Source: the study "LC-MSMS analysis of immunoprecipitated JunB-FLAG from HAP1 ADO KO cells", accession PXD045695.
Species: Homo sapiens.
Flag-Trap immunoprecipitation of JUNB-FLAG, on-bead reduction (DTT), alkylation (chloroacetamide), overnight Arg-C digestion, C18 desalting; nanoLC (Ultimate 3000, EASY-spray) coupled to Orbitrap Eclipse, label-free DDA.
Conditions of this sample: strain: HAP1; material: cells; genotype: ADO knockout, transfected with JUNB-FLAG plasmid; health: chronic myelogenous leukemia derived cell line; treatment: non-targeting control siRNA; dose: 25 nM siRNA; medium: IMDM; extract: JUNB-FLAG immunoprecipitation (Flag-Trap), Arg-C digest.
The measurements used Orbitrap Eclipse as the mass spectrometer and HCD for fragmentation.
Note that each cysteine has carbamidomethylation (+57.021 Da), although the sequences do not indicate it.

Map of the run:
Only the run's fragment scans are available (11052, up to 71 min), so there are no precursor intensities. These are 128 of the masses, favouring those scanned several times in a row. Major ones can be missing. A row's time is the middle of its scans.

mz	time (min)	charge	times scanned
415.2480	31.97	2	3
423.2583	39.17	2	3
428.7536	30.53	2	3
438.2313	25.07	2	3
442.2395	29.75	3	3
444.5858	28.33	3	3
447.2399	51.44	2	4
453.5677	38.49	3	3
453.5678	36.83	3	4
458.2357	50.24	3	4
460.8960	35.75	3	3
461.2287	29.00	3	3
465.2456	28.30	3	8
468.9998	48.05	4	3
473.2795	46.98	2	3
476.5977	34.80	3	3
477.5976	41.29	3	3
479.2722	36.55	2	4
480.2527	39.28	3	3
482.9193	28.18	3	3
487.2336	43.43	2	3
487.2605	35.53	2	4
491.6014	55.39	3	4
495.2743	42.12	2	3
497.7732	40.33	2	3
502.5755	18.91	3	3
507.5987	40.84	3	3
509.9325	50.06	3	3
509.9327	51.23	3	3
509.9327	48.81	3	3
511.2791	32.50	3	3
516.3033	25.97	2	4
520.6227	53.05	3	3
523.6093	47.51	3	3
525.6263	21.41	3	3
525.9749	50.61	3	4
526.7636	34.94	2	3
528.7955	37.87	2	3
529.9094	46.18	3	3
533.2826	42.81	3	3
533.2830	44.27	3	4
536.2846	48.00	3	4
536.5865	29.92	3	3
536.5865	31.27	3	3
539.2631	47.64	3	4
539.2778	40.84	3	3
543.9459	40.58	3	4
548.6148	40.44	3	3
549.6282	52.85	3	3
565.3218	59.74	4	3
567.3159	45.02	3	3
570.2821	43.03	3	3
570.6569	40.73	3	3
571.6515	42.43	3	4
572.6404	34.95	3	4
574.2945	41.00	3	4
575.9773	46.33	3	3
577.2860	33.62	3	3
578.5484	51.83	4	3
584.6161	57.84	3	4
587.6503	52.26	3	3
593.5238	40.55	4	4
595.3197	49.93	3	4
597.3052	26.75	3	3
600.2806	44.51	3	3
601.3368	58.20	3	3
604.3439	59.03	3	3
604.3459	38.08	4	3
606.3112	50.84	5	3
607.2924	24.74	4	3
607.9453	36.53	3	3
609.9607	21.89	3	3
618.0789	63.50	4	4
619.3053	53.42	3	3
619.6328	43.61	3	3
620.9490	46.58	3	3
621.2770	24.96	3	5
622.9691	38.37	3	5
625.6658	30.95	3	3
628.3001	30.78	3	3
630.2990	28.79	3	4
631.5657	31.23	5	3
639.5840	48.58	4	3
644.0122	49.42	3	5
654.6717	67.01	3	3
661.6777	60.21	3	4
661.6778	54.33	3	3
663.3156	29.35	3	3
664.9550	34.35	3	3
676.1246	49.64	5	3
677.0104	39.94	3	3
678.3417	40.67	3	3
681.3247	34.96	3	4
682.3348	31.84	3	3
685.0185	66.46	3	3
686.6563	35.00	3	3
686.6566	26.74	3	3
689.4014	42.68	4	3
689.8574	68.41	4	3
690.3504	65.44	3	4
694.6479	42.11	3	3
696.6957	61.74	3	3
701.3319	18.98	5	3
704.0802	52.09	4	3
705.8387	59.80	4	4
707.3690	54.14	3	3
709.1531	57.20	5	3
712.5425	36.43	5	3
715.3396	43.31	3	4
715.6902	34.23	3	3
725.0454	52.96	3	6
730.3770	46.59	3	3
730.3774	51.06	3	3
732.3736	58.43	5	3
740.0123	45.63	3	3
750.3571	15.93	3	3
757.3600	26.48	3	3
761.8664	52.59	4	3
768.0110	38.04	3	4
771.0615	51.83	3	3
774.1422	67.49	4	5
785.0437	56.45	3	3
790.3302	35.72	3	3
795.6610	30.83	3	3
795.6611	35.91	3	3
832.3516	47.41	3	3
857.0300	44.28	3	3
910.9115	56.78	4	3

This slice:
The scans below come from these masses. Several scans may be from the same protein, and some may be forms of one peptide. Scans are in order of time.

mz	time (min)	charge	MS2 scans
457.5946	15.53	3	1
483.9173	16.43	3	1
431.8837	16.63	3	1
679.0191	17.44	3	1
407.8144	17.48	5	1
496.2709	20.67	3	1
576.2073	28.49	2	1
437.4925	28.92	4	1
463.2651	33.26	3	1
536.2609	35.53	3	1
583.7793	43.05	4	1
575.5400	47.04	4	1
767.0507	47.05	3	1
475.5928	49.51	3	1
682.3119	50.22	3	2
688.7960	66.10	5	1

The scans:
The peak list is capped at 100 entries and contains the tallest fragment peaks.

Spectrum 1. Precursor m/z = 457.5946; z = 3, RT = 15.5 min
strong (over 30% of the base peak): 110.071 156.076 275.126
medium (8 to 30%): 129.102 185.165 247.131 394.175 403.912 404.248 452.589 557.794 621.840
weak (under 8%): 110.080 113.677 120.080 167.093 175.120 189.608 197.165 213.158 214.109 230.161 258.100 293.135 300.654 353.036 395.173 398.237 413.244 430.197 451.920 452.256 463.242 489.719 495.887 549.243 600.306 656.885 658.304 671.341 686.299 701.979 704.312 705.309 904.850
Likeliest peptide: KKTATAVAHCKR
Confidence: 0.99
Source protein: Small ribosomal subunit protein uS9 (RPS16, P62249)
Marked peaks: Imm-H 110.07 | b2^2 129.10 | y1 175.12 | y4^2 300.65 | parent-NH3^3 451.92 | parent-NH3^3 M+1 452.26 | parent-NH3^3 M+2 452.59 | y3 463.24 | y10^2 557.79 | y4 600.31 | y11^2 621.84 | y5 671.34

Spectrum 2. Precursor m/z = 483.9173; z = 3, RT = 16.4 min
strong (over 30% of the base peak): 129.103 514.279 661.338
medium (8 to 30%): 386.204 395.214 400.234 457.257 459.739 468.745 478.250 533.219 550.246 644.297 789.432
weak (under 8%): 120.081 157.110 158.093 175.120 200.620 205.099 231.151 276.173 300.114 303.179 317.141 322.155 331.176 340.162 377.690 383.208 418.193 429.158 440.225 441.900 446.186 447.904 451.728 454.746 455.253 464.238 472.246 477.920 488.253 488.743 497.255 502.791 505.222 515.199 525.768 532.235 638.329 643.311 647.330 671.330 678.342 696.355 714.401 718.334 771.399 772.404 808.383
Likeliest peptide: RCESKKFGGPGAR
Confidence: 0.99
Source protein: Small ribosomal subunit protein uS9 (RPS16, P62249)
Marked peaks: Imm-F 120.08 | y1-H2O 157.11 | y1-NH3 158.09 | y1 175.12 | y4^2 200.62 | internal FG 205.10 | internal KF 276.17 | b2-NH3 300.11 | y3 303.18 | b2 317.14 | b5-H2O^2 322.16 | y7^2 331.18 | y4-NH3 383.21 | b6-H2O^2 386.20 | b6^2 395.21 | y4 400.23 | a3 418.19 | b3-NH3 429.16 | y5-NH3 440.23 | b3 446.19 | y5 457.26 | b7-H2O^2 459.74 | b7^2 468.75 | parent-H2O^3 477.92 | parent-NH3^3 478.25 | b8-H2O^2 488.25 | b8-NH3^2 488.74 | b8^2 497.26 | y10^2 502.79 | a4 505.22 | y6 514.28 | b4-H2O 515.20 | b9^2 525.77 | b4 533.22 | b12^2 638.33 | b5-H2O 643.31 | b5-NH3 644.30 | y12^2 647.33 | y7 661.34 | b6-H2O 771.40 | y8-NH3 772.40 | y8 789.43

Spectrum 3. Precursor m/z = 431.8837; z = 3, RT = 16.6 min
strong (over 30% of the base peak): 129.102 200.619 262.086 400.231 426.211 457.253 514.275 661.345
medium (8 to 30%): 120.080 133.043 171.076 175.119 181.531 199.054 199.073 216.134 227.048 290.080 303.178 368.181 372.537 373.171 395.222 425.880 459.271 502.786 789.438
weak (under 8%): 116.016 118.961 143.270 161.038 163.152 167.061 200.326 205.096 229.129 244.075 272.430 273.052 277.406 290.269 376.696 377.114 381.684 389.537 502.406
Compared with scan 2, this peptide measures about 156.10 Da lighter. The peaks in common include scan 2's y3, y4, y4^2, y5, y6, y7, y8 and y10^2. Shifted by that mass: that scan's b3 to 290.08 (b2 here), b4 to 377.11 (b3 here).
Likeliest peptide: CESKKFGGPGAR
Confidence: 0.99
Source protein: Small ribosomal subunit protein uS9 (RPS16, P62249)
Marked peaks: Imm-F 120.08 | a1 133.04 | y1 175.12 | y4^2 200.62 | internal FG 205.10 | internal SK 216.13 | y5^2 229.13 | a2 262.09 | b2 290.08 | y3 303.18 | b3 377.11 | b6-H2O^2 381.68 | y8^2 395.22 | y4 400.23 | parent-H2O^3 425.88 | parent-NH3^3 426.21 | y5 457.25 | y9^2 459.27 | y10^2 502.79 | y6 514.28 | y7 661.35 | y8 789.44

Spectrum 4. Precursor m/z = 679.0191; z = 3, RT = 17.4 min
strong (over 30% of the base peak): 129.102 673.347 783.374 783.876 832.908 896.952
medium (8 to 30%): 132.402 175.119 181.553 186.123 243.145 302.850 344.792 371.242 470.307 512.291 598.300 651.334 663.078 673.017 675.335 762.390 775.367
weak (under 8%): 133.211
Likeliest peptide: GGKKVSEHSGGRDLDSLHR
Confidence: 0.90
Source protein: Thioredoxin domain-containing protein 5 (TXNDC5, Q8NBS9)
Marked peaks: y1 175.12 | b4^2 186.12 | b3 243.15 | b4 371.24 | b5 470.31 | y4 512.29 | parent-H2O^3 673.02 | parent-NH3^3 673.35 | y12^2 675.34 | y14^2 783.37 | y14^2 M+1 783.88 | y15^2 832.91 | y16^2 896.95

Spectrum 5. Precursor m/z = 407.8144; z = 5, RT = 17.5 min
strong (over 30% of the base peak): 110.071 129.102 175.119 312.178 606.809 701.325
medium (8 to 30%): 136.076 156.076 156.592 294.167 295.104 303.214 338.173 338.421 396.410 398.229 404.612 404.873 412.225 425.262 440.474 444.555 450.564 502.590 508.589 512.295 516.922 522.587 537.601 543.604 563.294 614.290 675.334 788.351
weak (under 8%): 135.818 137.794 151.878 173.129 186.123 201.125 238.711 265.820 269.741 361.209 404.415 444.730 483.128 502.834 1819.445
Same neutral mass as scan 4, in a different charge state and at about the same time. Recurring here: scan 4's b4^2, y1, y4 and y12^2.
Likeliest peptide: GGKKVSEHSGGRDLDSLHR
Confidence: 0.99
Source protein: Thioredoxin domain-containing protein 5 (TXNDC5, Q8NBS9)
Marked peaks: Imm-H 110.07 | y2^2 156.59 | internal SL-CO 173.13 | y1 175.12 | b4^2 186.12 | internal SL 201.13 | y2-H2O 294.17 | y2 312.18 | y18^5 396.41 | parent-NH3^5 404.42 | y11^3 404.87 | b8^2 412.23 | y3 425.26 | y12^3 450.56 | b15^3 508.59 | y4 512.30 | y14^3 522.59 | b16^3 537.60 | y10^2 563.29 | y11^2 606.81 | y12^2 675.33

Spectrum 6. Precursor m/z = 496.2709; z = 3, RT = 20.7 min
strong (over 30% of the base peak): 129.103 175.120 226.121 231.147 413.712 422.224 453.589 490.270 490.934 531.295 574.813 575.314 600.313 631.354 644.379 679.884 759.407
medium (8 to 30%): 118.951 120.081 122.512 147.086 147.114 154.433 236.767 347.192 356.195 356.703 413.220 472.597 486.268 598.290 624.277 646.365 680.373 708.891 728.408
Likeliest peptide: LRSENKDIENLR
Confidence: 0.99
Source protein: Kinectin (KTN1, Q86UP2)
Marked peaks: y1 175.12 | b6-NH3^2 356.20 | b7-H2O^2 413.22 | b7-NH3^2 413.71 | b7^2 422.22 | b4 486.27 | parent-H2O^3 490.27 | y4 531.30 | b5 600.31 | y5 644.38 | b6 728.41 | y6 759.41

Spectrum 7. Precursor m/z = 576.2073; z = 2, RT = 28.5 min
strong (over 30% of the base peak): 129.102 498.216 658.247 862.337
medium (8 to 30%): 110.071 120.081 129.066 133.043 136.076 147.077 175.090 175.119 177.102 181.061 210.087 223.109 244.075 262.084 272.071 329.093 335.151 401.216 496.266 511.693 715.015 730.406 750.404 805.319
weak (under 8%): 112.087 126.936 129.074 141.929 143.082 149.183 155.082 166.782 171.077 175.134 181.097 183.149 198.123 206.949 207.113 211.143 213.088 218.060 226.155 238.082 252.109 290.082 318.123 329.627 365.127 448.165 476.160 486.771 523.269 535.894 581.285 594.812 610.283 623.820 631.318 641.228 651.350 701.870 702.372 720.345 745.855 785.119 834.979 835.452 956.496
Likeliest peptide: ECGFCYCR
Confidence: 0.99
Source protein: Tripartite motif-containing protein 44 (TRIM44, Q96DX7)
Marked peaks: Imm-R-NH3 112.09 | Imm-F 120.08 | Imm-C(cam) 133.04 | Imm-Y 136.08 | y1 175.12 | internal CG 218.06 | a2 262.08 | b2-H2O 272.07 | b2 290.08 | y2-NH3 318.12 | b3-H2O 329.09 | y4^2 329.63 | y2 335.15 | internal CGF 365.13 | b4-H2O 476.16 | y3 498.22 | y7^2 511.69 | y4-NH3 641.23 | y4 658.25 | y5 805.32 | y6 862.34

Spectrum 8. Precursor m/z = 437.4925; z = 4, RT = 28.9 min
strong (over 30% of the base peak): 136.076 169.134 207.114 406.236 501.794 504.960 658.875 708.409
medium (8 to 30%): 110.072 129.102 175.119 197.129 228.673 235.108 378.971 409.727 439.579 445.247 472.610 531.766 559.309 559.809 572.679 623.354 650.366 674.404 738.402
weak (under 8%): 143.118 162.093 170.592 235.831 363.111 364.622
Likeliest peptide: YAPVAKDLASRDVVSR
Confidence: 0.99
Source protein: Succinate dehydrogenase [ubiquinone] flavoprotein subunit, mitochondrial (SDHA, P31040)
Marked peaks: Imm-Y 136.08 | internal PV-CO 169.13 | y1 175.12 | internal PV 197.13 | a2 207.11 | b2 235.11 | y14^4 378.97 | y7^2 409.73 | y12^3 439.58 | y8^2 445.25 | y13^3 472.61 | y9^2 501.79 | y14^3 504.96 | y10^2 559.31 | y10^2 M+1 559.81 | y11^2 623.35 | y12-NH3^2 650.37 | y12^2 658.88 | y13^2 708.41

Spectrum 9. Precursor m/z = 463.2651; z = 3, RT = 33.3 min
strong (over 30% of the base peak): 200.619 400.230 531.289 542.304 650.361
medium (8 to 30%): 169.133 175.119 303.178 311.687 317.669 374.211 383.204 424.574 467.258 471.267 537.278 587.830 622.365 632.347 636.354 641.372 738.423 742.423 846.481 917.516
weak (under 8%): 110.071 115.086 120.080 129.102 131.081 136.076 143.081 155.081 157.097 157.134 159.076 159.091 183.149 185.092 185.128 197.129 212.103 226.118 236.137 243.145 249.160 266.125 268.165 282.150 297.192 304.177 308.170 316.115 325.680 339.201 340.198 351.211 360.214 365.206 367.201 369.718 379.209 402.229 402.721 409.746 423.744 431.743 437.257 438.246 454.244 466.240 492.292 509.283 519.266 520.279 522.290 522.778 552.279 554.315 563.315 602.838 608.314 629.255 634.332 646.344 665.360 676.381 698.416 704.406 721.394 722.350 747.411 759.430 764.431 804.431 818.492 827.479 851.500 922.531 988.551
Likeliest peptide: SALGHALPVAAPGAR
Confidence: 0.99
Source protein: Retbindin (RTBDN, Q9BSG5)
Marked peaks: Imm-H 110.07 | internal AA-CO 115.09 | a2 131.08 | internal AA 143.08 | internal PG 155.08 | internal AL-CO 157.13 | b2 159.08 | internal PV-CO 169.13 | y1 175.12 | internal AL 185.13 | internal PV 197.13 | y4^2 200.62 | internal APG 226.12 | y5^2 236.14 | internal GHA 266.13 | internal PVA 268.17 | y3 303.18 | internal LGH 308.17 | b7^2 325.68 | internal PVAA 339.20 | b8-H2O^2 365.21 | y8^2 369.72 | b8^2 374.21 | internal ALGH 379.21 | y4-NH3 383.20 | y4 400.23 | b9^2 423.74 | a5 438.25 | y5-NH3 454.24 | b5 466.24 | y5 471.27 | a6 509.28 | b6-H2O 519.27 | b6 537.28 | y6 542.30 | a7 622.37 | b7-H2O 632.35 | y7 641.37 | b7 650.36 | y8-NH3 721.39 | y8 738.42 | b8 747.41 | a9 818.49 | b9 846.48 | y9 851.50 | b10 917.52 | b11 988.55

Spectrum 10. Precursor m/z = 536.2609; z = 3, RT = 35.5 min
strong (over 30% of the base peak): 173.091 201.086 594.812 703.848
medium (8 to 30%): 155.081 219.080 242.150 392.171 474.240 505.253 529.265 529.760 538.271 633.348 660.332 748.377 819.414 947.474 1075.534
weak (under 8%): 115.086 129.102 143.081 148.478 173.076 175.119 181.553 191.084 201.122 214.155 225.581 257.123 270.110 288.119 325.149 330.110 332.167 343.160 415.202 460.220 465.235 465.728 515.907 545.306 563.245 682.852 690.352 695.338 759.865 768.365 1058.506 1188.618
Likeliest peptide: AESMLQQADKLGCR
Confidence: 0.99
Source protein: Plastin-3 (PLS3, P13797)
Marked peaks: a2 173.09 | y1 175.12 | internal SM-CO 191.08 | b2 201.09 | internal LQ-CO 214.16 | internal SM 219.08 | internal LQ 242.15 | internal QQ 257.12 | b3-H2O 270.11 | b3 288.12 | y3 392.17 | internal SMLQ 460.22 | y8-H2O^2 465.24 | y8-NH3^2 465.73 | y8^2 474.24 | y4 505.25 | y9-H2O^2 529.27 | y9-NH3^2 529.76 | y9^2 538.27 | y10^2 594.81 | y5 633.35 | y11^2 660.33 | y12-NH3^2 695.34 | y12^2 703.85 | y6 748.38 | y13^2 768.37 | y7 819.41 | y8 947.47 | y9-NH3 1058.51 | y9 1075.53 | y10 1188.62

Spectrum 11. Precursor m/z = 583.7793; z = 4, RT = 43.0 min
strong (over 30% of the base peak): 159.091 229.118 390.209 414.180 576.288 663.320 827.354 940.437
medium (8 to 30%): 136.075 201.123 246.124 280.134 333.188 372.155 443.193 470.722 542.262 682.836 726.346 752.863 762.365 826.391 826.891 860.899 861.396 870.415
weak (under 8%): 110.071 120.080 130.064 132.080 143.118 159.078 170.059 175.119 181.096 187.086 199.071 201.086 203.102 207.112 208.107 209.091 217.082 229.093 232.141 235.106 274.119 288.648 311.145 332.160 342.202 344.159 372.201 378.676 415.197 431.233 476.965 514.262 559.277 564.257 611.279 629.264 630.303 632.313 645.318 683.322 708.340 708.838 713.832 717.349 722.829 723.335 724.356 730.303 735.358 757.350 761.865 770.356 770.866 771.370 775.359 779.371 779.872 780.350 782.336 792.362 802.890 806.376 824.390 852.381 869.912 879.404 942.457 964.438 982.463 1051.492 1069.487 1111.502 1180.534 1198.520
Likeliest peptide: QPYAVSELAGHQTSAESWGTGR
Confidence: 0.99
Source protein: Large ribosomal subunit protein uL4 (RPL4, P36578)
Marked peaks: Imm-H 110.07 | Imm-Y 136.08 | internal SA 159.08 | Imm-W 159.09 | y1 175.12 | internal SE-H2O 199.07 | internal AE 201.09 | internal YA-CO 207.11 | b2-H2O 208.11 | b2-NH3 209.09 | internal SE 217.08 | y2 232.14 | internal YA 235.11 | internal SW-CO 246.12 | internal SW 274.12 | y5-NH3^2 280.13 | y5^2 288.65 | y6^2 332.16 | y3 333.19 | b3-NH3 372.16 | y4-H2O 372.20 | y4 390.21 | b4-NH3 443.19 | b5-NH3 542.26 | y5 576.29 | b12-H2O^2 632.31 | y6-H2O 645.32 | y6 663.32 | b13-H2O^2 682.84 | b13-NH3^2 683.32 | y14-H2O^2 713.83 | y14^2 722.83 | b14-H2O^2 726.35 | b14^2 735.36 | b7-H2O 757.35 | b15-H2O^2 761.87 | b15-NH3^2 762.37 | y15-H2O^2 770.36 | b15^2 770.87 | b15^2 M+1 771.37 | b7 775.36 | y15^2 779.37 | y15^2 M+1 779.87 | y7 792.36 | b16-H2O^2 826.39 | b16-NH3^2 826.89 | b17-H2O^2 869.91 | b17-H2O^2 M+1 870.42 | b9-NH3 942.46 | y10 1051.49
Likely interfering peptide: VELPTCMYR, 2+, precursor 584.78. Ions: b2 229.12 | b3 342.20 | y5 730.30 | y6 827.35 | y7 940.44

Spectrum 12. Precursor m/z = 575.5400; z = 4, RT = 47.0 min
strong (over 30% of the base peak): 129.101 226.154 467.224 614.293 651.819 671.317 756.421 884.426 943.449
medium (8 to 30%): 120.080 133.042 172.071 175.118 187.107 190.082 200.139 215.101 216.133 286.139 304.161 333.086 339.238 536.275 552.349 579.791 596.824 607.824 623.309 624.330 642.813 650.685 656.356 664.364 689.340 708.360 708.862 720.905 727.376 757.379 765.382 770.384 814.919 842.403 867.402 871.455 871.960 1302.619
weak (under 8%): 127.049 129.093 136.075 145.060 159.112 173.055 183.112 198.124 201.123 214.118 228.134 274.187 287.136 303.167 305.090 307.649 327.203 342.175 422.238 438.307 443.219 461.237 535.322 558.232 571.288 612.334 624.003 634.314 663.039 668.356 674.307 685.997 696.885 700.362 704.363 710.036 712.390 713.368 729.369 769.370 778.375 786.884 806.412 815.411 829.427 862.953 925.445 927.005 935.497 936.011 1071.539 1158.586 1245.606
Likeliest peptide: DGCPKIVNLGSSKTDLFYER
Confidence: 0.99
Source protein: PHD finger-like domain-containing protein 5A (PHF5A, Q7RTV0)
Marked peaks: Imm-F 120.08 | Imm-C(cam) 133.04 | Imm-Y 136.08 | a2 145.06 | b2 173.06 | y1 175.12 | internal SK-H2O 198.12 | internal NL-CO 200.14 | internal VN 214.12 | internal SK 216.13 | internal PK 226.15 | internal NL 228.13 | y2-NH3 287.14 | internal SSK 303.17 | y2 304.16 | a3 305.09 | y4^2 307.65 | internal IVN 327.20 | b3 333.09 | internal PKI 339.24 | internal PKIV 438.31 | y3 467.22 | y8^2 536.28 | internal PKIVN 552.35 | b5 558.23 | b11^2 571.29 | y9^2 579.79 | y4 614.29 | y10^2 623.31 | y16^3 624.00 | y11-H2O^2 642.81 | y11^2 651.82 | y17^3 656.36 | b6 671.32 | y12^2 708.36 | y12^2 M+1 708.86 | y5 727.38 | b14^2 729.37 | y13^2 765.38 | b7 770.38 | b15-NH3^2 778.38 | b15^2 786.88 | y14^2 814.92 | y6 842.40 | b8-NH3 867.40 | y15^2 871.46 | y15^2 M+1 871.96 | b8 884.43 | y7-H2O 925.45 | y16^2 935.50 | y7 943.45 | y8 1071.54 | y9 1158.59 | y10 1245.61 | y11 1302.62

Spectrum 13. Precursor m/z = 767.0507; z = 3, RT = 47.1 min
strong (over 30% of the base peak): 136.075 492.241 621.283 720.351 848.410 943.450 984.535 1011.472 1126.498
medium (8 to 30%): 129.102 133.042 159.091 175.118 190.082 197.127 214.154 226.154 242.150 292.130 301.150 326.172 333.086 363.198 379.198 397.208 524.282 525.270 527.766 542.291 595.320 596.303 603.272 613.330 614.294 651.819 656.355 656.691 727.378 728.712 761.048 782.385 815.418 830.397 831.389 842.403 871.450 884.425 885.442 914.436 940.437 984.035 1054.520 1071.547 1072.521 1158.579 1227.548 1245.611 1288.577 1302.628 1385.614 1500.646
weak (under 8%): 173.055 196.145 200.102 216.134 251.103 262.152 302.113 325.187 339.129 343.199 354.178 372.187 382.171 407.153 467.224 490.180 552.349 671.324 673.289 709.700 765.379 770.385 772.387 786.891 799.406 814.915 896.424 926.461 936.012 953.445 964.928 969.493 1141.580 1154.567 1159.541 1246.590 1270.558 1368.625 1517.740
Same neutral mass as scan 12, at another charge and at about the same time. Shared peaks include that scan's y9, y10, y11, y11^2, y13^2, y14^2, y15^2 and y17^3.
Likeliest peptide: DGCPKIVNLGSSKTDLFYER
Confidence: 0.99
Source protein: PHD finger-like domain-containing protein 5A (PHF5A, Q7RTV0)
Marked peaks: Imm-C(cam) 133.04 | Imm-Y 136.08 | b2 173.06 | y1 175.12 | b3 333.09 | internal NLGS 372.19 | y3 467.22 | b10^2 527.77 | internal PKIVN 552.35 | y4 614.29 | y11^2 651.82 | y17^3 656.36 | y17^3 M+1 656.69 | b6 671.32 | y18^3 709.70 | y5 727.38 | y19^3 728.71 | parent-H2O^3 761.05 | y13^2 765.38 | b7 770.39 | b15^2 786.89 | y14^2 814.92 | y14^2 M+1 815.42 | y6 842.40 | y15^2 871.45 | b8 884.43 | y7 943.45 | y17^2 984.04 | y17^2 M+1 984.54 | b10 1054.52 | y8 1071.55 | b11 1141.58 | y9 1158.58 | y10 1245.61 | y11 1302.63
Likely interfering peptide: QITAQAWDGTTDYQVEETSR, 3+, precursor 767.02. Ions: b2 242.15 | y2 262.15 | b3 343.20 | y3 363.20 | y4 492.24 | b5 542.29 | b6 613.33 | y5 621.28 | y6 720.35 | b7 799.41 | y7 848.41 | b8 914.44 | y8 1011.47 | y9 1126.50 | y10 1227.55 | b12 1288.58 | y12 1385.61 | y13 1500.65

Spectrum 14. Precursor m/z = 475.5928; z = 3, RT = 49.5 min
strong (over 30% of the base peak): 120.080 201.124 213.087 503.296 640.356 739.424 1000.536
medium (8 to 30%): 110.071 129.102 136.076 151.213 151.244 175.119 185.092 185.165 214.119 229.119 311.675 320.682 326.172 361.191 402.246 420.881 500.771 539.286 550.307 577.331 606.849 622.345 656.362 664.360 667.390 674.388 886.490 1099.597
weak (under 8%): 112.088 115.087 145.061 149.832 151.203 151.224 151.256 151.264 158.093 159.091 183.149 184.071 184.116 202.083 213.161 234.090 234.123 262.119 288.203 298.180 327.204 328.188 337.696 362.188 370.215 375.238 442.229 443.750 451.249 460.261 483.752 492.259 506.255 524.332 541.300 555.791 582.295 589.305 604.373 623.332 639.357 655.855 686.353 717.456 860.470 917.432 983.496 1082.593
Likeliest peptide: PDIVNFVHTNLR
Confidence: 0.99
Source protein: Large ribosomal subunit protein uL4 (RPL4, P36578)
Marked peaks: Imm-H 110.07 | Imm-R-NH3 112.09 | Imm-F 120.08 | y1-NH3 158.09 | y1 175.12 | a2 185.09 | internal IV-CO 185.17 | internal DI-CO 201.12 | b2 213.09 | internal IV 213.16 | internal VN 214.12 | internal DI 229.12 | internal NF-CO 234.12 | internal NF 262.12 | y2 288.20 | a3 298.18 | y5-H2O^2 311.68 | y5^2 320.68 | b3 326.17 | internal IVN 327.20 | internal DIV 328.19 | internal VNF 361.19 | y6^2 370.22 | y3 402.25 | internal DIVN 442.23 | y7^2 443.75 | y8-NH3^2 492.26 | y8^2 500.77 | y4 503.30 | b5 539.29 | y9-H2O^2 541.30 | y9^2 550.31 | y10^2 606.85 | y5-H2O 622.35 | y5-NH3 623.33 | y5 640.36 | y11-NH3^2 655.86 | y11-NH3^2 M+1 656.36 | y11^2 664.36 | b6 686.35 | y6 739.42 | y7 886.49 | y8 1000.54 | y9 1099.60

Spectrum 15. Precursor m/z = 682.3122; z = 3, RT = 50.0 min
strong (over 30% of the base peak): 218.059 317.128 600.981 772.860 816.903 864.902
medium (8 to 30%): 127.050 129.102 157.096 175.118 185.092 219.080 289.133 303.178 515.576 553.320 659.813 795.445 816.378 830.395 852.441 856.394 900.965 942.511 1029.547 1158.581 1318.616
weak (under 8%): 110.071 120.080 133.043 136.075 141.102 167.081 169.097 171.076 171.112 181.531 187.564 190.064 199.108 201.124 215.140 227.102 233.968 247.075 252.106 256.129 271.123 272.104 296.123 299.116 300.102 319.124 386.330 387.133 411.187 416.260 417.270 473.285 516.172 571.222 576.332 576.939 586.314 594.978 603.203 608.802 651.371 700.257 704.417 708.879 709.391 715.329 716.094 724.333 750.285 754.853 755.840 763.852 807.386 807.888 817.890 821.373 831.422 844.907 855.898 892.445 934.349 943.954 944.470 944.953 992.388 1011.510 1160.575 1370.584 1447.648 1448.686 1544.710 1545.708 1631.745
Likeliest peptide: CGVPSPECESFLEHLQR
Confidence: 0.99
Source protein: Retbindin (RTBDN, Q9BSG5)
Marked peaks: Imm-H 110.07 | Imm-F 120.08 | internal GV-CO 129.10 | a1 133.04 | internal GV 157.10 | internal PS-H2O 167.08 | y1 175.12 | internal PS 185.09 | a2 190.06 | internal PE-CO 199.11 | b2 218.06 | internal PE 227.10 | a3 289.13 | b3-H2O 299.12 | y2 303.18 | b3 317.13 | internal PEC 387.13 | internal PSPE 411.19 | y3 416.26 | internal PECE 516.17 | y4 553.32 | y14^3 576.94 | internal PECES 603.20 | y10^2 659.81 | internal PSPECE 700.26 | y11-H2O^2 715.33 | y11^2 724.33 | y12-H2O^2 763.85 | y12^2 772.86 | y6 795.45 | y13^2 816.38 | y14-H2O^2 855.90 | y14-NH3^2 856.39 | y14^2 864.90 | y7 942.51 | y8 1029.55 | y9 1158.58 | y10 1318.62 | y11 1447.65 | y12 1544.71 | y12 M+1 1545.71 | y13 1631.75

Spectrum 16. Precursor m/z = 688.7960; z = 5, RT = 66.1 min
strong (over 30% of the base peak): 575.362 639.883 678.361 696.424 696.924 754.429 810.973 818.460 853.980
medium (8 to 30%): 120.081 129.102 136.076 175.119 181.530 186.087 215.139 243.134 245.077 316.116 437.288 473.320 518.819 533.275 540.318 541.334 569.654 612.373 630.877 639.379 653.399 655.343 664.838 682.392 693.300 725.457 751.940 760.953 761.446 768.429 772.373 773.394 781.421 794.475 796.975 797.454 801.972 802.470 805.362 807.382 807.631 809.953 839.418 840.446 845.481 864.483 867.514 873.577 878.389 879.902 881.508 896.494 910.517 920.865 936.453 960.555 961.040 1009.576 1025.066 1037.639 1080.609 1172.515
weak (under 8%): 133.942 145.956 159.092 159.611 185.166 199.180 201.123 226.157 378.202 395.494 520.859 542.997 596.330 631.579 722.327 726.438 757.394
Likeliest peptide: unknown

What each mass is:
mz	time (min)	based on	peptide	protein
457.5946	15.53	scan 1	KKTATAVAHCKR	RPS16
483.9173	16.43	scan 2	RCESKKFGGPGAR	RPS16
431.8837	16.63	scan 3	CESKKFGGPGAR	RPS16
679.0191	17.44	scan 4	GGKKVSEHSGGRDLDSLHR	TXNDC5
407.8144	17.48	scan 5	GGKKVSEHSGGRDLDSLHR	TXNDC5
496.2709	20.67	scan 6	LRSENKDIENLR	KTN1
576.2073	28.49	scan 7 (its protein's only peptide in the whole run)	ECGFCYCR	TRIM44 (rests on one peptide)
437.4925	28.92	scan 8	YAPVAKDLASRDVVSR	SDHA
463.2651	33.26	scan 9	SALGHALPVAAPGAR	RTBDN
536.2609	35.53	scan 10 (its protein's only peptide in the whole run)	AESMLQQADKLGCR	PLS3 (rests on one peptide)
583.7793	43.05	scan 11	QPYAVSELAGHQTSAESWGTGR	RPL4
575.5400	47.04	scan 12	DGCPKIVNLGSSKTDLFYER	PHF5A
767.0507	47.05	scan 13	DGCPKIVNLGSSKTDLFYER	PHF5A
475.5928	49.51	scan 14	PDIVNFVHTNLR	RPL4
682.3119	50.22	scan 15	CGVPSPECESFLEHLQR	RTBDN
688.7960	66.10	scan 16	unlabelled	-

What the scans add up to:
- Scans 1, 2 and 3: 3 peptides of Small ribosomal subunit protein uS9 (RPS16, P62249). These scans cover residues 16-27 and 126-138 of its 146 residues.
- Scans 9 and 15: 2 peptides of Retbindin (RTBDN, Q9BSG5). These scans cover residues 79-95 and 165-179 of its 229 residues.
- Scans 11 and 14: 2 peptides of Large ribosomal subunit protein uL4 (RPL4, P36578). These scans cover residues 34-45 and 50-71 of its 427 residues.